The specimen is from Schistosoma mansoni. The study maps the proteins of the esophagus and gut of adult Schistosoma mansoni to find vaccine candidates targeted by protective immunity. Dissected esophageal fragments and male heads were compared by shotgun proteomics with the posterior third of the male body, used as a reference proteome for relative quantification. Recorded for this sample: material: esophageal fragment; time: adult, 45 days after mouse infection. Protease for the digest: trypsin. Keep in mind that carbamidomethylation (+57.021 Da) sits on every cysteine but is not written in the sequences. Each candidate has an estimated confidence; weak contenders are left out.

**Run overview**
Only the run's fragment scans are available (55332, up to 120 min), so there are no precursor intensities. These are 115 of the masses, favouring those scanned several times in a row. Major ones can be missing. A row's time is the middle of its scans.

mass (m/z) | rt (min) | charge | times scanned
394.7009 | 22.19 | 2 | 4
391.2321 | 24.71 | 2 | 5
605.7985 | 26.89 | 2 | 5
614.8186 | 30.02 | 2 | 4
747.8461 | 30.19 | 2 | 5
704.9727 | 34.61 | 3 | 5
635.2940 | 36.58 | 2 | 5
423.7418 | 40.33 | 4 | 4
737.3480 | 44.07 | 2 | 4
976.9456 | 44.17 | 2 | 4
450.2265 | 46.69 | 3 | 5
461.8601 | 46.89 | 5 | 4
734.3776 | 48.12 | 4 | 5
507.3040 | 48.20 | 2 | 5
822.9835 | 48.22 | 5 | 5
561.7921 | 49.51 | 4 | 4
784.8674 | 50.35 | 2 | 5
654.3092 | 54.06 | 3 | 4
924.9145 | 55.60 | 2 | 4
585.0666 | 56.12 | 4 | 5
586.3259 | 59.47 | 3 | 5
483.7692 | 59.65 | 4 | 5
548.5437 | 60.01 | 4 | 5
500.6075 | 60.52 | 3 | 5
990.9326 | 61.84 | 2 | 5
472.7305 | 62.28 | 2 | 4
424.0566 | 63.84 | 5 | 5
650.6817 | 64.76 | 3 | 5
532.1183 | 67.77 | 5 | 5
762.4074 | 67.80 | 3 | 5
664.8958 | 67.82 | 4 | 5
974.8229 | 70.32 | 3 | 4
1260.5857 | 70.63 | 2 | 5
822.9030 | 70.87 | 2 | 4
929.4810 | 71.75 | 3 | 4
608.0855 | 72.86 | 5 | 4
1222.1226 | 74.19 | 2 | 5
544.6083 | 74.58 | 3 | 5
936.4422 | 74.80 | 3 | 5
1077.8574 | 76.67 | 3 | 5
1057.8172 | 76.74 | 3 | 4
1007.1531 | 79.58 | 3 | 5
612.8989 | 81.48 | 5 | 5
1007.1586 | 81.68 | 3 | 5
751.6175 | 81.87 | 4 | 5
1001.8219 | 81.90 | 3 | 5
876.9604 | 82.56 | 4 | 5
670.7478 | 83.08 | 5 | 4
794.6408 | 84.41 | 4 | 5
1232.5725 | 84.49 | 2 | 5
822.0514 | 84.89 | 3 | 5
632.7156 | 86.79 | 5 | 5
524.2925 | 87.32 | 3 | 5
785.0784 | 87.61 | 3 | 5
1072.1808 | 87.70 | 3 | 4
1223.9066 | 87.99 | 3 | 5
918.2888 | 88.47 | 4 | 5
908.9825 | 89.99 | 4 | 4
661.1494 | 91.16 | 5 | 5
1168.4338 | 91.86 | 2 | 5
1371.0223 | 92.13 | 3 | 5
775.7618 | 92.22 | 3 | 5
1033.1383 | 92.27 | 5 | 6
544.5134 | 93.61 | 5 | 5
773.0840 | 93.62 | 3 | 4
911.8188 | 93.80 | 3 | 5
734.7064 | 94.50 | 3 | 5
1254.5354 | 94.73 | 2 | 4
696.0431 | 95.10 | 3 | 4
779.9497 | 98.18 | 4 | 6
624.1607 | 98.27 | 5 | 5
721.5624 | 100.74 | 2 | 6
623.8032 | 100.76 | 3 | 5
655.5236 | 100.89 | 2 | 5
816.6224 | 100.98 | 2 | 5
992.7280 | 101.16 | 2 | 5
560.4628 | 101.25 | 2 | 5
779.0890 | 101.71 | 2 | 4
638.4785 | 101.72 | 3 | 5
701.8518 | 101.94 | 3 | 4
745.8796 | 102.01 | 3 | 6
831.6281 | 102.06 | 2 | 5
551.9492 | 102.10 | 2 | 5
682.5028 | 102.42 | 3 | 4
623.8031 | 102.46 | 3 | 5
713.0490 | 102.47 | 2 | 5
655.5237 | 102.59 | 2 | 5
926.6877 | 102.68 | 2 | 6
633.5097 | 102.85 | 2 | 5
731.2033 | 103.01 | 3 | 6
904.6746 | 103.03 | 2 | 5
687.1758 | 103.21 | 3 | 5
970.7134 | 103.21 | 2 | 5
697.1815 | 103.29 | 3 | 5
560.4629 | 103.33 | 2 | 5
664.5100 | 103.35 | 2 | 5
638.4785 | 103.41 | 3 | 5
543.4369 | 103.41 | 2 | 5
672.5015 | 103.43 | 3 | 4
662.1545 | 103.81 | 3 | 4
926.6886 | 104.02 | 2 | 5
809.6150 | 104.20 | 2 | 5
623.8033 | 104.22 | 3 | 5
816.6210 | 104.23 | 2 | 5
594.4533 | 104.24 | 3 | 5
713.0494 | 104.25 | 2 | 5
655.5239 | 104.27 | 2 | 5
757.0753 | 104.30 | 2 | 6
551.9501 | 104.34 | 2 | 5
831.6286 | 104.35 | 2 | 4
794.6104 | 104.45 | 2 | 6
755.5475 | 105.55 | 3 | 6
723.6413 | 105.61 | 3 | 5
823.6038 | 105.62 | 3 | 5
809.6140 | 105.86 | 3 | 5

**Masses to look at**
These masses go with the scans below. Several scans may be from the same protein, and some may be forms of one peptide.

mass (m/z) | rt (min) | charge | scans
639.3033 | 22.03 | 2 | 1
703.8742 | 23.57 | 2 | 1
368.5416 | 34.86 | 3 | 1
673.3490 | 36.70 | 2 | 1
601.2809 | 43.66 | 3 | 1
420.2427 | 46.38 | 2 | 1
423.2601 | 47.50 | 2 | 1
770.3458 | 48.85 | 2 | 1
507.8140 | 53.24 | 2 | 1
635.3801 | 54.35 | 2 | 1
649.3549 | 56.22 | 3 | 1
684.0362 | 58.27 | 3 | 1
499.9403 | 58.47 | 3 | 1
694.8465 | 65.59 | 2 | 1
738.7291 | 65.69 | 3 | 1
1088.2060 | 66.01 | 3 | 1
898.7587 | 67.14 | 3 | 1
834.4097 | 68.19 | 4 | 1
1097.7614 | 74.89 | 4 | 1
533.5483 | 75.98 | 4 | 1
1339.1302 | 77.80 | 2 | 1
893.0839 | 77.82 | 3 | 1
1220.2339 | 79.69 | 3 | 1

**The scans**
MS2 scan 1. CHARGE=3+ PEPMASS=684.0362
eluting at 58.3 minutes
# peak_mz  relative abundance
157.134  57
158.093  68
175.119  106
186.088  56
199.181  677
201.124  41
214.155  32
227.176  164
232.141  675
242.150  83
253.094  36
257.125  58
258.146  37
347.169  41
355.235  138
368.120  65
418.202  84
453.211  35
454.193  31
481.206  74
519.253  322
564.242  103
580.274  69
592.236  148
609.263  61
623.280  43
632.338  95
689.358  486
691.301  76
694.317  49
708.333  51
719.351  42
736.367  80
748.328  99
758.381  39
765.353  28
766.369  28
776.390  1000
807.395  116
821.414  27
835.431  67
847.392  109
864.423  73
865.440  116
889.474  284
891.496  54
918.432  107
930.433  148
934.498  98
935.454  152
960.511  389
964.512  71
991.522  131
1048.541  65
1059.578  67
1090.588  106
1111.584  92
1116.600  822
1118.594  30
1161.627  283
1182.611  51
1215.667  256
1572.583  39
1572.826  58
Candidate: IIQIDDHVGVAISGLTADGR
Match confidence: almost certain, 99%
Other contenders: n/a
Protein: Proteasome subunit alpha type (A0A5K4F0M9)
Peak labels: y1 (175.119); y2 (232.141); y3 (347.169); y4 (418.202); y5 (519.253); y6 (632.338); y7 (689.358); y8 (776.390); y9 (889.474); y10 (960.511); y11 (1059.578); y12 (1116.600); y13 (1215.667); b2 (227.176); b3 (355.235); b7 (835.431); b8 (934.498); b9 (991.522); b10 (1090.588); b11 (1161.627); y1-17 (158.093); y8-18 (758.381); a2 (199.181); IS internal (201.124); IQ-28 internal (214.155); IQ internal (242.150); DH internal (253.094); ISG internal (258.146); DDH internal (368.120); IDDH internal (481.206)
Probable co-eluting peptide: NAAFVVEFESVR/2 at m/z 684.35, with b2 (186.088); b3 (257.125); y6 (766.369); y7 (865.440); y8 (964.512); y9 (1111.584); y10 (1182.611)

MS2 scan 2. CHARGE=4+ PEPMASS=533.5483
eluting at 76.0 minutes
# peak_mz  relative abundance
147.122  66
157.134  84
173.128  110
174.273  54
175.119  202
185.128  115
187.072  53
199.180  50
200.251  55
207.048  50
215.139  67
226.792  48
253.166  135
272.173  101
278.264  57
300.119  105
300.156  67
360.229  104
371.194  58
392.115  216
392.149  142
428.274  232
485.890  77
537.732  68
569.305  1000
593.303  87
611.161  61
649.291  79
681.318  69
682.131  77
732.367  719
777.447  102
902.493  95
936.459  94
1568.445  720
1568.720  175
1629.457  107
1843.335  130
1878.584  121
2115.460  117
Candidate: LRPSDYFGEIALLLDRPR
Match confidence: highly likely, 90%
Other contenders: n/a
Protein: Camp-dependent protein kinase type I-beta regulatory subunit, putative (A0A3Q0KDY6)
Peak labels: y1 (175.119); y2 (272.173); y3 (428.274); b5 (569.305); b6 (732.367); b8 (936.459); b2-17 (253.166); IA-28 internal (157.134); IA internal (185.128); GE internal (187.072); PSD internal (300.119); GEI internal (300.156); GEIA internal (371.194)

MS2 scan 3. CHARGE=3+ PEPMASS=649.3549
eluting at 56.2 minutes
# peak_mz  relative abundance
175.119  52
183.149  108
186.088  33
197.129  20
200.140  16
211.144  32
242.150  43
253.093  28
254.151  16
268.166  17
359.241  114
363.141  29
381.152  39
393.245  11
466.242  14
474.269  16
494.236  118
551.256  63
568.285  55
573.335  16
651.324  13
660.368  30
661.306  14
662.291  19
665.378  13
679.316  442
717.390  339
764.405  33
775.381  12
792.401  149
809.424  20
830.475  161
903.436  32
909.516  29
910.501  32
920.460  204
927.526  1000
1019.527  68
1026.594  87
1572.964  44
Candidate: HDQIGQIQVPLGSVDLAR
Match confidence: almost certain, 99%
Other contenders: n/a
Protein: Synaptotagmin (A0A3Q0KTW8)
Peak labels: y1 (175.119); y3 (359.241); y4 (474.269); y5 (573.335); y6 (660.368); y7 (717.390); y8 (830.475); y9 (927.526); y10 (1026.594); b2 (253.093); b3 (381.152); b4 (494.236); b5 (551.256); b6 (679.316); b7 (792.401); b8 (920.460); b9 (1019.527); y9-18 (909.516); y9-17 (910.501); b3-18 (363.141); b6-18 (661.306); b6-17 (662.291); b7-17 (775.381); b8-17 (903.436); a4 (466.242); a6 (651.324); a7 (764.405); PL-28 internal (183.149); GQ internal (186.088); VP internal (197.129); PL internal (211.144); QI internal (242.150); PLG internal (268.166)

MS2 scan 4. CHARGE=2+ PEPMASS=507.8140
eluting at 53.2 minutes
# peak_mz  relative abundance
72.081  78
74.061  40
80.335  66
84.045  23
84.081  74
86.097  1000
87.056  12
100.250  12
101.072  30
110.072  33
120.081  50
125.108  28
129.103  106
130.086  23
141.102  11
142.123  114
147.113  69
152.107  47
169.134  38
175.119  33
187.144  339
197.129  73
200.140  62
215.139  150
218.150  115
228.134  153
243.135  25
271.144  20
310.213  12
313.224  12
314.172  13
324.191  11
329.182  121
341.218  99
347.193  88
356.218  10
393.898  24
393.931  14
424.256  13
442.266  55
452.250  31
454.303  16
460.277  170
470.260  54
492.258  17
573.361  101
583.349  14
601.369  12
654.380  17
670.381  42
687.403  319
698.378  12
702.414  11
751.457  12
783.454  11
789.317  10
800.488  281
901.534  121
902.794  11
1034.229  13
Candidate: LTINILEAK
Match confidence: almost certain, 99%
Other contenders: n/a
Protein: Synaptotagmin (A0A3Q0KTW8)
Peak labels: y1 (147.113); y2 (218.150); y3 (347.193); y4 (460.277); y5 (573.361); y6 (687.403); y7 (800.488); y8 (901.534); b2 (215.139); b4 (442.266); y1-18 (129.103); y1-17 (130.086); y2-18 (200.140); y3-18 (329.182); y6-17 (670.381); b2-18 (197.129); b3-18 (310.213); b4-18 (424.256); a2 (187.144); IN internal (228.134); LE internal (243.135); LEA internal (314.172); INI internal (341.218); ILE internal (356.218); INIL internal (454.303); NILE internal (470.260); imm. T (74.061); imm. E-18 (84.045); imm. K-17 (84.081); imm. L/I (86.097); imm. N (87.056)

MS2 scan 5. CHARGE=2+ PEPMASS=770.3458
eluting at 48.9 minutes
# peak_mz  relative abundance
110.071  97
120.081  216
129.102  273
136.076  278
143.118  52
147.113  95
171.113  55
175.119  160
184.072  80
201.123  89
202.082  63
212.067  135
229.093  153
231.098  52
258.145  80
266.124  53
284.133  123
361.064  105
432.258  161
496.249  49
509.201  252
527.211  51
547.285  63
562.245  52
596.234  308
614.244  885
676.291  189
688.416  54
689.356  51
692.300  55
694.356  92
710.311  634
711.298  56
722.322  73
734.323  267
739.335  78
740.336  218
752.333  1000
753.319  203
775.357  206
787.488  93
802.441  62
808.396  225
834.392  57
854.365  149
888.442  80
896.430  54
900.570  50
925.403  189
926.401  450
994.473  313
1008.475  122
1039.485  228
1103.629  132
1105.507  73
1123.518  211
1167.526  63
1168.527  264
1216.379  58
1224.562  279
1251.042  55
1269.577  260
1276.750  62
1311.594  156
Candidate: NNSTEWNFDTVGR
Match confidence: almost certain, 99%
Other contenders: n/a
Protein: non-specific serine/threonine protein kinase (G4LW63)
Peak labels: y1 (175.119); y4 (432.258); y5 (547.285); y6 (694.356); y7 (808.396); y8 (994.473); y9 (1123.518); y10 (1224.562); y11 (1311.594); b2 (229.093); y9-18 (1105.507); b2-17 (212.067); TVG internal (258.145); imm. F (120.081)
Probable co-eluting peptide: LGVTEIADNESFSR/2 at m/z 769.38, with b2 (171.113); y4 (496.249); y6 (739.335); y7 (854.365); y8 (925.403); y10 (1167.526)

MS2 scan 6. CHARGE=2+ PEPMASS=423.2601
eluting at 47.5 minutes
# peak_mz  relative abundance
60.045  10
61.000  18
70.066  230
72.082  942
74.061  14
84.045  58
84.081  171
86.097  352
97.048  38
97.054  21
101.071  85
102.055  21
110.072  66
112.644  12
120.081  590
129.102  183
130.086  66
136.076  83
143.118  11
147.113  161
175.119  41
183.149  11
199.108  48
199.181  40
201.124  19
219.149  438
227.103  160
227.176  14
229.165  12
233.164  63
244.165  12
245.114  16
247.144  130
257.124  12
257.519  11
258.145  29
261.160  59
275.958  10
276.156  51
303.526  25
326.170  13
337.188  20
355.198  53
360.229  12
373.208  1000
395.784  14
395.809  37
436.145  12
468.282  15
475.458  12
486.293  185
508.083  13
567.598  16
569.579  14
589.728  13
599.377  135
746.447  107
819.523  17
Candidate: VFLLPEK
Match confidence: almost certain, 99%
Other contenders: n/a
Protein: Synaptotagmin (A0A3Q0KTW8)
Peak labels: y1 (147.113); y2 (276.156); y3 (373.208); y4 (486.293); y5 (599.377); y6 (746.447); b2 (247.144); b3 (360.229); y1-18 (129.102); y1-17 (130.086); y2-18 (258.145); y3-18 (355.198); y4-18 (468.282); a2 (219.149); PE-28 internal (199.108); LL-28 internal (199.181); PE internal (227.103); LL internal (227.176); FL-28 internal (233.164); FL internal (261.160); imm. P (70.066); imm. V (72.082); imm. E-18 (84.045); imm. K-17 (84.081); imm. L/I (86.097); imm. E (102.055); imm. F (120.081)

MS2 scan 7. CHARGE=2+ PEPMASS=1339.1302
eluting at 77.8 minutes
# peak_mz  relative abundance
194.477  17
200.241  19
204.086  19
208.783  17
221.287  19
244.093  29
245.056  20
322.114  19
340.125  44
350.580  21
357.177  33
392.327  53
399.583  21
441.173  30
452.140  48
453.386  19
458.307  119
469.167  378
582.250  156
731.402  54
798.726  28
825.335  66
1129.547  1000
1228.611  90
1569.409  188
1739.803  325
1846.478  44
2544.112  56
Candidate: (-17.03)-QNNELQDISFNYVPGEDSADVLAR
Match confidence: highly likely, 90%
Other contenders: n/a
Protein: non-specific serine/threonine protein kinase (G4LW63)
Peak labels: y4 (458.307); y7 (731.402); y11 (1129.547); y12 (1228.611); y16 (1739.803); b3 (340.125); b4 (469.167); b5 (582.250); b7 (825.335); b3-18 (322.114); b4-17 (452.140); a4 (441.173); NE internal (244.093); NEL internal (357.177)

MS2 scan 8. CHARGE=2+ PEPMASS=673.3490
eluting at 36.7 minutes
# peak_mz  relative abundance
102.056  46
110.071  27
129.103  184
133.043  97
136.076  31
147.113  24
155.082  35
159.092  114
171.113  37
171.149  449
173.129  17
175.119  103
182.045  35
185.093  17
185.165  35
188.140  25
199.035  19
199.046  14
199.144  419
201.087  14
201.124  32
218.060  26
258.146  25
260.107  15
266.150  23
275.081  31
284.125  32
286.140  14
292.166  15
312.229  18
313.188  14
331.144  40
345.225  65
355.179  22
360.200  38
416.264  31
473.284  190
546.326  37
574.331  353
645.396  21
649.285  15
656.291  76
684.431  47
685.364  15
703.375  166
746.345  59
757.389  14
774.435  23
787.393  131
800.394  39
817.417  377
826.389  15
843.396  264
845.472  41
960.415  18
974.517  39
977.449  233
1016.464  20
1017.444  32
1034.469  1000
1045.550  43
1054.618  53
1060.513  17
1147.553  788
Candidate: VVLGCNETGAGLR
Match confidence: almost certain, 99%
Other contenders: n/a
Protein: Synaptotagmin (A0A3Q0KTW8)
Peak labels: y1 (175.119); y3 (345.225); y4 (416.264); y5 (473.284); y6 (574.331); y7 (703.375); y8 (817.417); y9 (977.449); y10 (1034.469); y11 (1147.553); b2 (199.144); b3 (312.229); y7-18 (685.364); y8-17 (800.394); y9-17 (960.415); y10-18 (1016.464); y10-17 (1017.444); a2 (171.149); LG internal (171.113); GC internal (218.060); CN internal (275.081); LGC internal (331.144); imm. E (102.056); imm. C(cam) (133.043)

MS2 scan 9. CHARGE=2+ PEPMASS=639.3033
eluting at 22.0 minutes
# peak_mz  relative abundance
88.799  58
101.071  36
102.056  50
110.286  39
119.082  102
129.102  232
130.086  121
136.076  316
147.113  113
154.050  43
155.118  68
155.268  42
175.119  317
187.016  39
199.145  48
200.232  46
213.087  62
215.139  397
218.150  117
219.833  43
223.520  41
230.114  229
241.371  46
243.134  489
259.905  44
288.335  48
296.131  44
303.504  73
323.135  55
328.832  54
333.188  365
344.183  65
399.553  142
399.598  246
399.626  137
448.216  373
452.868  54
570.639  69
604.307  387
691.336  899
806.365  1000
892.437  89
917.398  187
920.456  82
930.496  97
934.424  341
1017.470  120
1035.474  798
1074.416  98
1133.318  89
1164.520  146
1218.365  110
Candidate: IETQDSGVDASR
Match confidence: almost certain, 99%
Other contenders: n/a
Protein: DNA-directed RNA polymerases I, II, and III subunit RPABC3 (G4V892)
Peak labels: y1 (175.119); y3 (333.188); y4 (448.216); y6 (604.307); y7 (691.336); y8 (806.365); y9 (934.424); y10 (1035.474); y11 (1164.520); b2 (243.134); b3 (344.183); y9-17 (917.398); y10-18 (1017.470); a2 (215.139); TQ internal (230.114); imm. Q (101.071); imm. E (102.056)

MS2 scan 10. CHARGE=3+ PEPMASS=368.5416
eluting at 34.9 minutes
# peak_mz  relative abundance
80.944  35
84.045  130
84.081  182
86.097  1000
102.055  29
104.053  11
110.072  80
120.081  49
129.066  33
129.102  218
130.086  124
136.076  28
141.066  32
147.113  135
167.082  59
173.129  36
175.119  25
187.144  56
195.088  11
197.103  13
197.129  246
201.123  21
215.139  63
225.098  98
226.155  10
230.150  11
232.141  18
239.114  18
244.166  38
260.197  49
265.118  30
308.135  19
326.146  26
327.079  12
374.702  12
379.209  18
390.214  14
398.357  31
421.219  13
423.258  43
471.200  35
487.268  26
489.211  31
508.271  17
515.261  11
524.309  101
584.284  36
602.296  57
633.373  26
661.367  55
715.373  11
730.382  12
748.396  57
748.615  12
Candidate: ELLSHTYIK
Match confidence: almost certain, 99%
Other contenders: n/a
Protein: non-specific serine/threonine protein kinase (G4LW63)
Peak labels: y1 (147.113); y2 (260.197); y3 (423.258); y4 (524.309); y5 (661.367); y6 (748.396); y6^2 (374.702); y1-18 (129.102); y1-17 (130.086); y6-18 (730.382); a1 (102.055); a2 (215.139); LS-28 internal (173.129); SH-28 internal (197.103); LS internal (201.123); SH internal (225.098); HT internal (239.114); TY internal (265.118); SHT-18 internal (308.135); SHT internal (326.146); SHTY internal (489.211); HTYI internal (515.261); imm. E-18 (84.045); imm. K-17 (84.081); imm. L/I (86.097); imm. H (110.072); imm. Y (136.076)

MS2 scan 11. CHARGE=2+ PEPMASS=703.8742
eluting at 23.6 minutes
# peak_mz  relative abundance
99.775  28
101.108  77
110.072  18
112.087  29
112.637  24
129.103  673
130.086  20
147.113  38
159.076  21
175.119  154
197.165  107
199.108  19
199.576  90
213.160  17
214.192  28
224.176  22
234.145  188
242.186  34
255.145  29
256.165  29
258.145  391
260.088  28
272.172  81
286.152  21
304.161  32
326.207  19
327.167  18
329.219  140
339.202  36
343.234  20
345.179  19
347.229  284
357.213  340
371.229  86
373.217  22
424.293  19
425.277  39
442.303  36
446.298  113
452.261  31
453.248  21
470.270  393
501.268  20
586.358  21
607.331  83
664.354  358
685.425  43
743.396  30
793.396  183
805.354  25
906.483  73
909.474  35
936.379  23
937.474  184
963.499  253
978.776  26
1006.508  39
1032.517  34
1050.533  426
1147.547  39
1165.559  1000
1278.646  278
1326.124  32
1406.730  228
Candidate: KIDSGLEGHPTPR
Match confidence: more likely than not, 75%
Other contenders: something else (less likely, 25%)
Peak labels: y1 (175.119); y2 (272.172); y3 (373.217); y4 (470.270); y5 (607.331); y6 (664.354); y7 (793.396); y8 (906.483); y9 (963.499); y10 (1050.533); y11 (1165.559); y12 (1278.646); b2 (242.186); b3 (357.213); b5 (501.268); b7 (743.396); b9 (937.474); y2-17 (255.145); y4-18 (452.261); y4-17 (453.248); y10-18 (1032.517); y11-18 (1147.547); b2-18 (224.176); b3-18 (339.202); a1 (101.108); a2 (214.192); a3 (329.219); a9 (909.474); precursor (1406.730); PT internal (199.108); SGL internal (258.145); DSG internal (260.088); imm. H (110.072); imm. R-17 (112.087)

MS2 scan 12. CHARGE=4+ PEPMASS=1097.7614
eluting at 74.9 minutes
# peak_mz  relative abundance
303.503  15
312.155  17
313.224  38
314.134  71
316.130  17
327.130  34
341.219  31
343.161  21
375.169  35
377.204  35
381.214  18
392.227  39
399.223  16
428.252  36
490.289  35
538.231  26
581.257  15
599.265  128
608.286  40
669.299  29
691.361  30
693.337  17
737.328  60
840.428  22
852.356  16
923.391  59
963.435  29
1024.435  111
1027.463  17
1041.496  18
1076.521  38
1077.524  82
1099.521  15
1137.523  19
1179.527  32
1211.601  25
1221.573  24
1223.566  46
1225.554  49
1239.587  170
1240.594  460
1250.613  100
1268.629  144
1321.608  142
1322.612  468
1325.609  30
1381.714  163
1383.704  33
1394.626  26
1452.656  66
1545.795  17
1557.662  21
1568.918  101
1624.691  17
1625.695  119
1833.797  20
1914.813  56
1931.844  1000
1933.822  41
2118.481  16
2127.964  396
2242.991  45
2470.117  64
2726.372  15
Candidate: AVGISPWEGAQTALYCTLINDPVPGGYYSNCEREELTEK
Match confidence: highly likely, 90%
Other contenders: n/a
Protein: Short chain dehydrogenase,putative (A0A3Q0KIE2)
Peak labels: y3 (377.204); y4 (490.289); y11 (1394.626); y16 (1931.844); y18 (2127.964); y19 (2242.991); y21 (2470.117); b4 (341.219); b5 (428.252); b8 (840.428); b13 (1268.629); b14 (1381.714); y16-17 (1914.813); b13-18 (1250.613); a4 (313.224); DPV internal (312.155); WE internal (316.130); NDP internal (327.130); IND internal (343.161); CTL internal (375.169); LYCT internal (538.231); PWEGAQ internal (669.299)

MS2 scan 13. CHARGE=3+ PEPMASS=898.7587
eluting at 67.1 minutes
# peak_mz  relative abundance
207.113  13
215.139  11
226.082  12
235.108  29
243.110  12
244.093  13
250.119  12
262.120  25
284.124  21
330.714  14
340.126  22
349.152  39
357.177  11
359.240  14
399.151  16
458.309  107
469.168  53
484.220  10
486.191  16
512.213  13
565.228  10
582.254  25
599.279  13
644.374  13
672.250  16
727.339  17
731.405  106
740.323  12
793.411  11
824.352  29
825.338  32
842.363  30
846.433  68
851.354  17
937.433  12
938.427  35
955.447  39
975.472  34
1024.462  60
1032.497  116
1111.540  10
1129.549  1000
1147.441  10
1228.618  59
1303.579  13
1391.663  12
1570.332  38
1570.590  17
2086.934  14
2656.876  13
Against scan 7, the neutral mass is about 17.01 Da heavier. Recurring here: that scan's y4, y7, y11 and y12.
Candidate: QNNELQDISFNYVPGEDSADVLAR
Match confidence: almost certain, 99%
Other contenders: n/a
Protein: non-specific serine/threonine protein kinase (G4LW63)
Peak labels: y3 (359.240); y4 (458.309); y6 (644.374); y7 (731.405); y8 (846.433); y9 (975.472); y10 (1032.497); y11 (1129.549); y12 (1228.618); b2 (243.110); b4 (486.191); b5 (599.279); b6 (727.339); b7 (842.363); b8 (955.447); y11-18 (1111.540); b2-17 (226.082); b3-17 (340.126); b4-17 (469.168); b5-17 (582.254); b7-18 (824.352); b7-17 (825.338); b8-18 (937.433); b8-17 (938.427); b9-18 (1024.462); SF-28 internal (207.113); SF internal (235.108); NE internal (244.093); FN internal (262.120); PGE internal (284.124); SFN internal (349.152); NEL internal (357.177); PGED internal (399.151); SFNY internal (512.213)

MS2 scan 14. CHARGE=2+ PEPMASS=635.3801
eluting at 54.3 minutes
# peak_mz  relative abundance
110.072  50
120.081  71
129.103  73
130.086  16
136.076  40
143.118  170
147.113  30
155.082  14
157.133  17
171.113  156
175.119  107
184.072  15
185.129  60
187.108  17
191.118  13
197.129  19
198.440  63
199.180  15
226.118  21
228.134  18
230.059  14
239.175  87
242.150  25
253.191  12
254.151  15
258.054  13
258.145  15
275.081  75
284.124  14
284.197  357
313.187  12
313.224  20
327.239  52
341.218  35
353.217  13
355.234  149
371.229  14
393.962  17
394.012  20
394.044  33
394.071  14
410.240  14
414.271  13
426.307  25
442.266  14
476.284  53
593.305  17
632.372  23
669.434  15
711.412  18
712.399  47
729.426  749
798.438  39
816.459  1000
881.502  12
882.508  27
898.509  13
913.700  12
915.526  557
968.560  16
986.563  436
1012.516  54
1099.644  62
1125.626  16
Candidate: GLLAVSPGVSLTR
Match confidence: almost certain, 99%
Other contenders: n/a
Protein: Camp-dependent protein kinase type I-beta regulatory subunit, putative (A0A3Q0KDY6)
Peak labels: y1 (175.119); y4 (476.284); y6 (632.372); y7 (729.426); y8 (816.459); y9 (915.526); y10 (986.563); y11 (1099.644); b2 (171.113); b3 (284.197); b4 (355.234); b10 (881.502); y7-18 (711.412); y7-17 (712.399); y10-18 (968.560); a2 (143.118); a4 (327.239); PG internal (155.082); LA-28 internal (157.133); LA internal (185.129); VS internal (187.108); PGV internal (254.151); AVS internal (258.145); LAVS internal (371.229)

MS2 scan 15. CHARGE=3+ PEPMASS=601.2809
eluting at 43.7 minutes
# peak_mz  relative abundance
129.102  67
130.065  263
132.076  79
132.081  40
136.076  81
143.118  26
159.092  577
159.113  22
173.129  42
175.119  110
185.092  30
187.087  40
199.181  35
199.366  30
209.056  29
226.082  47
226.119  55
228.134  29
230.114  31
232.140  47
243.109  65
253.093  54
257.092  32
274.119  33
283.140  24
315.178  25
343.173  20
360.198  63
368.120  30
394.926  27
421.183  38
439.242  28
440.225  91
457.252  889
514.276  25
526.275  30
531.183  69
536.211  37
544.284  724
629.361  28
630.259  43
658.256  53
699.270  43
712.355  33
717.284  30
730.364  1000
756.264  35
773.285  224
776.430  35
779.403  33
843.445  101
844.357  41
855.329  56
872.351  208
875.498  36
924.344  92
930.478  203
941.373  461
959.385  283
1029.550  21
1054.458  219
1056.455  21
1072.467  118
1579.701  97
Candidate: NQYDHDVSIWSPQGR
Match confidence: almost certain, 99%
Other contenders: n/a
Protein: Proteasome subunit alpha type (A0A5K4F0M9)
Peak labels: y1 (175.119); y2 (232.140); y3 (360.198); y4 (457.252); y5 (544.284); y6 (730.364); y7 (843.445); y8 (930.478); y9 (1029.550); b2 (243.109); b5 (658.256); b6 (773.285); b7 (872.351); b8 (959.385); b9 (1072.467); y3-17 (343.173); y4-18 (439.242); y4-17 (440.225); y5-18 (526.275); y6-18 (712.355); b2-17 (226.082); b6-17 (756.264); b7-17 (855.329); b8-18 (941.373); b9-18 (1054.458); a5 (630.259); a7 (844.357); SP internal (185.092); PQ internal (226.119); DH internal (253.093); WS internal (274.119); PQG internal (283.140); DHD internal (368.120); YDHD internal (531.183); imm. Y (136.076); imm. W (159.092)

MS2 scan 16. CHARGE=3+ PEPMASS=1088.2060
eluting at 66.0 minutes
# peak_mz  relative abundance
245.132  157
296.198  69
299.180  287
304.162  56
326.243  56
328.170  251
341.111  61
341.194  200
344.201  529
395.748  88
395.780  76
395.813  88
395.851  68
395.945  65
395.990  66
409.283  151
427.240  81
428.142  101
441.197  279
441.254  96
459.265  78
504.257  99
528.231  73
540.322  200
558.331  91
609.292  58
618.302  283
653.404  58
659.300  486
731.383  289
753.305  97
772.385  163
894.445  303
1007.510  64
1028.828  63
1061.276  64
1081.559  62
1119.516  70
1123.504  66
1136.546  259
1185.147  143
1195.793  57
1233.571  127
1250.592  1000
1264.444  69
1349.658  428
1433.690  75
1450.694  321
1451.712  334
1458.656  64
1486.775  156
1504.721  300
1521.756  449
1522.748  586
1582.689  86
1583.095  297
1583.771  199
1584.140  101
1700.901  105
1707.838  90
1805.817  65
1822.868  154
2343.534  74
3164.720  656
Candidate: VLMLTLQNDSPDIDSVATVNNQYLNYGHK
Match confidence: almost certain, 99%
Other contenders: n/a
Protein: non-specific serine/threonine protein kinase (G4LW63)
Peak labels: y3 (341.194); y4 (504.257); y5 (618.302); y6 (731.383); y7 (894.445); y9 (1136.546); y10 (1250.592); y11 (1349.658); y12 (1450.694); y13 (1521.756); y15 (1707.838); y16 (1822.868); b3 (344.201); b5 (558.331); y9-17 (1119.516); y10-17 (1233.571); y12-17 (1433.690); y13-17 (1504.721); y26-17^2 (1451.712); b5-18 (540.322); b6-18 (653.404); LM internal (245.132); PDID internal (441.197); LMLT internal (459.265); PDIDS internal (528.231); y13 M+1 (1522.748)

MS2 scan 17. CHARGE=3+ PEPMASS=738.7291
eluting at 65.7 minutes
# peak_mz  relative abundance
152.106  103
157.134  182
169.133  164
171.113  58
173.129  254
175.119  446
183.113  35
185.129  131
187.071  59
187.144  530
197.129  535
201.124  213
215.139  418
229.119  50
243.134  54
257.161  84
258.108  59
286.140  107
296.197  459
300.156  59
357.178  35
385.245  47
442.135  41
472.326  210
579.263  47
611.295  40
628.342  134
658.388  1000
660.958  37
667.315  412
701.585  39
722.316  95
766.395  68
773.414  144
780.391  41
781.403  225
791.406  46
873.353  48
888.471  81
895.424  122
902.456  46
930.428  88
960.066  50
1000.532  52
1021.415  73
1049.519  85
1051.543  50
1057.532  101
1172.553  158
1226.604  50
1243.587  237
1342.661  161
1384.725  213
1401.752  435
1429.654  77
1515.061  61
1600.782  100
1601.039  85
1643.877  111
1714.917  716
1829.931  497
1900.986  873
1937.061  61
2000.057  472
Candidate: LTVADALEPVRFEDGEVVVR
Match confidence: almost certain, 99%
Other contenders: n/a
Protein: Camp-dependent protein kinase type I-beta regulatory subunit, putative (A0A3Q0KDY6)
Peak labels: y1 (175.119); y4 (472.326); y6 (658.388); y7 (773.414); y8 (902.456); y9 (1049.519); y12 (1401.752); y14 (1643.877); y15 (1714.917); y16 (1829.931); y17 (1900.986); y18 (2000.057); y18^2 (1000.532); b2 (215.139); b4 (385.245); y2-17 (257.161); y12-17 (1384.725); b2-18 (197.129); b3-18 (296.197); a2 (187.144); AL-28 internal (157.134); VA internal (171.113); TV-28 internal (173.129); TV-18 internal (183.113); AL internal (185.129); AD internal (187.071); TV internal (201.124); EV internal (229.119); LE internal (243.134); ADA internal (258.108); VAD internal (286.140); DAL internal (300.156); VADA internal (357.178)

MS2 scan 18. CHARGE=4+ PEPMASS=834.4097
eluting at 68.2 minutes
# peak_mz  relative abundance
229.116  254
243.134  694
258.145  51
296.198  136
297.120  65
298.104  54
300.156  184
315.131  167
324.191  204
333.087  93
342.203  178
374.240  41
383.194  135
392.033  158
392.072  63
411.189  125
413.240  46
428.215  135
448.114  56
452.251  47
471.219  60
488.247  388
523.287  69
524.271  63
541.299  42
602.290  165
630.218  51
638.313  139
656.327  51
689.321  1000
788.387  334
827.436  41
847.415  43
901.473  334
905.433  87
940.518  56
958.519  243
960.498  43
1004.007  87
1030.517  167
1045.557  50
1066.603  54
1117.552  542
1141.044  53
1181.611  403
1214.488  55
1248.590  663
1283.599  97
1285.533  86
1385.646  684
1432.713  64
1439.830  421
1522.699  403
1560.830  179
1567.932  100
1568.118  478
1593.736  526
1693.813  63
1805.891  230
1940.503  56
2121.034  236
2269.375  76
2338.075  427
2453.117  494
Candidate: ELVQADLLDGCDSLLVAHHMSELVSNPSER
Match confidence: almost certain, 99%
Other contenders: n/a
Protein: non-specific serine/threonine protein kinase (G4LW63)
Peak labels: y4 (488.247); y5 (602.290); y6 (689.321); y7 (788.387); y8 (901.473); y9 (1030.517); y10 (1117.552); y11 (1248.590); y12 (1385.646); y13 (1522.699); y14 (1593.736); y16 (1805.891); y19 (2121.034); y20^2 (1141.044); y21 (2338.075); y22 (2453.117); y23^2 (1283.599); b2 (243.134); b3 (342.203); b5 (541.299); b6 (656.327); y4-17 (471.219); b3-18 (324.191); b4-18 (452.251); b5-18 (523.287); b5-17 (524.271); b6-18 (638.313); ADL internal (300.156); QAD internal (315.131); DGC internal (333.087); ADLL internal (413.240); QADL internal (428.215); DGCD internal (448.114)

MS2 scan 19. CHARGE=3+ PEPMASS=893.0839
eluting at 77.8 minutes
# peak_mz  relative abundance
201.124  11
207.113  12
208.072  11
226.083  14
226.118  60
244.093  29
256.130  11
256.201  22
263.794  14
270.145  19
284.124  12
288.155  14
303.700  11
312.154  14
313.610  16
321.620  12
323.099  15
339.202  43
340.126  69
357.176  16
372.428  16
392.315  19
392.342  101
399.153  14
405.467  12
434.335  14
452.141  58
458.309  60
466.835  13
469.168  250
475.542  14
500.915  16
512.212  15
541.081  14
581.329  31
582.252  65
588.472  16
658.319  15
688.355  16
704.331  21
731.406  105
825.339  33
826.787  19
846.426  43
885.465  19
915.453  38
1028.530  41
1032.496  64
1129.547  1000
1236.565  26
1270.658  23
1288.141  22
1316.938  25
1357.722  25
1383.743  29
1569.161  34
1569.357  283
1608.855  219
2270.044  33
The same neutral mass as scan 7, at another charge and at about the same time. Recurring here: scan 7's b3, b4, b5, b7, y4, y7 and y11.
Candidate: (-17.03)-QNNELQDISFNYVPGEDSADVLAR
Match confidence: highly likely, 90%
Other contenders: n/a
Protein: non-specific serine/threonine protein kinase (G4LW63)
Peak labels: y4 (458.309); y7 (731.406); y8 (846.426); y10 (1032.496); y11 (1129.547); b2 (226.083); b3 (340.126); b4 (469.168); b5 (582.252); b7 (825.339); b2-18 (208.072); b3-17 (323.099); b4-17 (452.141); IS internal (201.124); NE internal (244.093); PGE internal (284.124); NEL internal (357.176); PGED internal (399.153); SFNY internal (512.212)
Probable co-eluting peptide: KKPDVDELSSVLTYSSIVPQILEIGVTHEASSK/4 at m/z 893.22, with y6 (658.319); y9 (915.453); y12 (1270.658); y13 (1383.743); y15 (1608.855)

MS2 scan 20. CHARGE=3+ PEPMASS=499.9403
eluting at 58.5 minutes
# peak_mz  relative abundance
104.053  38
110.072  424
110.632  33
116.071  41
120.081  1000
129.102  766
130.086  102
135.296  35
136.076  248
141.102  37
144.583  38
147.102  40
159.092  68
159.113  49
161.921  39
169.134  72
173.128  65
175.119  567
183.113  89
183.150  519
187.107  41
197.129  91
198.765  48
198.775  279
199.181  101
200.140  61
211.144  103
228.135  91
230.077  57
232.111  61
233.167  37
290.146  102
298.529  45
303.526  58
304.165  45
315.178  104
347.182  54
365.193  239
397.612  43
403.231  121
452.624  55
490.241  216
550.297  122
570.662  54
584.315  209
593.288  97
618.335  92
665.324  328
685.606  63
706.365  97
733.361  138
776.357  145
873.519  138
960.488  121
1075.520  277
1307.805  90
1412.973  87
Candidate: VPILDNLDKWER
Match confidence: almost certain, 99%
Other contenders: n/a
Protein: Camp-dependent protein kinase type I-beta regulatory subunit, putative (A0A3Q0KDY6)
Peak labels: y1 (175.119); y2 (304.165); y3 (490.241); y4 (618.335); y5 (733.361); y7 (960.488); y8 (1075.520); b2 (197.129); a2 (169.134); imm. W (159.092)

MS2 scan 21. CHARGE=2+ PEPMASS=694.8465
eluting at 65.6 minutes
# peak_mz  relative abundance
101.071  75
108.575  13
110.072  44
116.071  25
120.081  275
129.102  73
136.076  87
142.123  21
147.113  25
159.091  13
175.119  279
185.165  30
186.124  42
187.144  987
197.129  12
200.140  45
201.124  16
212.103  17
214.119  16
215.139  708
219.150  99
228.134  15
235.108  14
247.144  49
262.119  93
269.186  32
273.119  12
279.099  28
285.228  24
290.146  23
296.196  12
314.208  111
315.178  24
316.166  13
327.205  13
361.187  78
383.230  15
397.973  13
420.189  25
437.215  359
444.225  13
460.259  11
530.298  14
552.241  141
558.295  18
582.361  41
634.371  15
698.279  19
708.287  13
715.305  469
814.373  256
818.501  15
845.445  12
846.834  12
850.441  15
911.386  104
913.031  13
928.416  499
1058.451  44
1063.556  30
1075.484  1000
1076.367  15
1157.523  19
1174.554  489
Candidate: TLVFNVYDFDR
Match confidence: almost certain, 99%
Other contenders: n/a
Protein: Synaptotagmin (A0A3Q0KTW8)
Peak labels: y1 (175.119); y2 (290.146); y3 (437.215); y4 (552.241); y5 (715.305); y6 (814.373); y7 (928.416); y8 (1075.484); y9 (1174.554); b2 (215.139); b3 (314.208); y2-17 (273.119); y3-17 (420.189); y5-17 (698.279); y7-17 (911.386); y8-17 (1058.451); y9-17 (1157.523); b2-18 (197.129); b3-18 (296.196); b5-17 (558.295); a2 (187.144); NV-28 internal (186.124); NV internal (214.119); VF-28 internal (219.150); VF internal (247.144); FN internal (262.119); YD internal (279.099); VFN internal (361.187); VFNV internal (460.259); imm. F (120.081); imm. Y (136.076)

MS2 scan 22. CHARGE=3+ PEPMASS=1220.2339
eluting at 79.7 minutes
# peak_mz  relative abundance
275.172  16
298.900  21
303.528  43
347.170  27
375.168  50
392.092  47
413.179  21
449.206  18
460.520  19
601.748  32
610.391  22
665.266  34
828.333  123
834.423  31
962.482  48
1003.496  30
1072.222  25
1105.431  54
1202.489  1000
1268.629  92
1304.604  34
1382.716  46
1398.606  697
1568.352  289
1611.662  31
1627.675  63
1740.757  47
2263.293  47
Against scan 12, this peptide measures about 729.34 Da lighter. The peaks in common include scan 12's b13. Shifted by that mass: scan 12's y16 to 1202.489 (y10 here), y18 to 1398.606 (y12 here), y21 to 1740.757 (y15 here).
Candidate: AVGISPWEGAQTALYCTLINDPVPGGYYSNCER
Match confidence: highly likely, 90%
Other contenders: n/a
Protein: Short chain dehydrogenase,putative (A0A3Q0KIE2)
Peak labels: y5 (665.266); y6 (828.333); y9 (1105.431); y10 (1202.489); y10^2 (601.748); y12 (1398.606); y14 (1627.675); y15 (1740.757); b13 (1268.629); CTL internal (375.168); PWE internal (413.179)

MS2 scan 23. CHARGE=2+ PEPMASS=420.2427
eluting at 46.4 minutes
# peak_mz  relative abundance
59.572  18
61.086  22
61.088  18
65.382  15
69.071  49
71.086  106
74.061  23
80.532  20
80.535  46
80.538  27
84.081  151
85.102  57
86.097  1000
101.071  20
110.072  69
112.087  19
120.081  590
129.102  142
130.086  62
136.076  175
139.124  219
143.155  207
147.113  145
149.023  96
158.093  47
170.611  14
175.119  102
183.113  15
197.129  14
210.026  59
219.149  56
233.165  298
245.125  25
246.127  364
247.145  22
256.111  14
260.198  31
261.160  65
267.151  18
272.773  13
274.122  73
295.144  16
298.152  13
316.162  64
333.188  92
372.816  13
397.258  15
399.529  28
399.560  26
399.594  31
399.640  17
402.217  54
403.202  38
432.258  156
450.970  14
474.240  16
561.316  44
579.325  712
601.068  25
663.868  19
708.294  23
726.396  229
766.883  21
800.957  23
Candidate: IFFVASR
Match confidence: highly likely, 90%
Other contenders: n/a
Protein: Y+L amino acid transporter 2 (A0A5K4F4A8)
Peak labels: y1 (175.119); y3 (333.188); y4 (432.258); y5 (579.325); y6 (726.396); b2 (261.160); y1-17 (158.093); y2-17 (245.125); y3-17 (316.162); y5-18 (561.316); a2 (233.165); FV-28 internal (219.149); FV internal (247.145); FF-28 internal (267.151); FF internal (295.144); imm. L/I (86.097); imm. R-17 (112.087); imm. F (120.081)

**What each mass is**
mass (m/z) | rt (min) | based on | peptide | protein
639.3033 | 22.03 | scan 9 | IETQDSGVDASR | DNA-directed RNA polymerases I, II, and III subunit RPABC3 (G4V892)
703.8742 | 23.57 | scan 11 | KIDSGLEGHPTPR (uncertain) | -
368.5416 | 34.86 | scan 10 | ELLSHTYIK | non-specific serine/threonine protein kinase (G4LW63)
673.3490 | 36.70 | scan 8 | VVLGCNETGAGLR | Synaptotagmin (A0A3Q0KTW8)
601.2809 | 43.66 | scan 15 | NQYDHDVSIWSPQGR | Proteasome subunit alpha type (A0A5K4F0M9)
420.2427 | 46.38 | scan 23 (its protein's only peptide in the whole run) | IFFVASR | Y+L amino acid transporter 2 (A0A5K4F4A8) (rests on one peptide)
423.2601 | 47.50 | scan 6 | VFLLPEK | Synaptotagmin (A0A3Q0KTW8)
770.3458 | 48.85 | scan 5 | NNSTEWNFDTVGR | non-specific serine/threonine protein kinase (G4LW63)
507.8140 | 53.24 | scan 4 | LTINILEAK | Synaptotagmin (A0A3Q0KTW8)
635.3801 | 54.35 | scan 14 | GLLAVSPGVSLTR | Camp-dependent protein kinase type I-beta regulatory subunit, putative (A0A3Q0KDY6)
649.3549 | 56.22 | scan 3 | HDQIGQIQVPLGSVDLAR | Synaptotagmin (A0A3Q0KTW8)
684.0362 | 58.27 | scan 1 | IIQIDDHVGVAISGLTADGR | Proteasome subunit alpha type (A0A5K4F0M9)
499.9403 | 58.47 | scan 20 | VPILDNLDKWER | Camp-dependent protein kinase type I-beta regulatory subunit, putative (A0A3Q0KDY6)
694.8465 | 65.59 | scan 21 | TLVFNVYDFDR | Synaptotagmin (A0A3Q0KTW8)
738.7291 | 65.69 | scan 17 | LTVADALEPVRFEDGEVVVR | Camp-dependent protein kinase type I-beta regulatory subunit, putative (A0A3Q0KDY6)
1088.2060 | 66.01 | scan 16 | VLMLTLQNDSPDIDSVATVNNQYLNYGHK | non-specific serine/threonine protein kinase (G4LW63)
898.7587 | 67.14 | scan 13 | QNNELQDISFNYVPGEDSADVLAR | non-specific serine/threonine protein kinase (G4LW63)
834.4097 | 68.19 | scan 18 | ELVQADLLDGCDSLLVAHHMSELVSNPSER | non-specific serine/threonine protein kinase (G4LW63)
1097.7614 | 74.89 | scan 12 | AVGISPWEGAQTALYCTLINDPVPGGYYSNCEREELTEK | Short chain dehydrogenase,putative (A0A3Q0KIE2)
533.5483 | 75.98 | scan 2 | LRPSDYFGEIALLLDRPR | Camp-dependent protein kinase type I-beta regulatory subunit, putative (A0A3Q0KDY6)
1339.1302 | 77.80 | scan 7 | (-17.03)-QNNELQDISFNYVPGEDSADVLAR | non-specific serine/threonine protein kinase (G4LW63)
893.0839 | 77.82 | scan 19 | (-17.03)-QNNELQDISFNYVPGEDSADVLAR | non-specific serine/threonine protein kinase (G4LW63)
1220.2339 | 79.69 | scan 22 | AVGISPWEGAQTALYCTLINDPVPGGYYSNCER | Short chain dehydrogenase,putative (A0A3Q0KIE2)

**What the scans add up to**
- Scans 1 and 15: 2 peptides of Proteasome subunit alpha type (A0A5K4F0M9). These scans cover residues 4-18 and 63-82 of its 263 residues.
- Scans 2, 14, 17 and 20: 4 peptides of Camp-dependent protein kinase type I-beta regulatory subunit, putative (A0A3Q0KDY6). These scans cover residues 176-188, 349-380 and 414-431 of its 477 residues.
- Scans 3, 4, 6, 8 and 21: 5 peptides of Synaptotagmin (A0A3Q0KTW8). These scans cover residues 180-186, 220-230, 234-251, 304-312 and 391-403 of its 429 residues.
- Scans 5, 7, 10, 13, 16, 18 and 19: 5 peptides of non-specific serine/threonine protein kinase (G4LW63). These scans cover residues 249-277, 298-306, 346-358 and 540-593 of its 632 residues.
- Scans 12 and 22: 2 peptides of Short chain dehydrogenase,putative (A0A3Q0KIE2). These scans cover residues 256-294 of its 322 residues.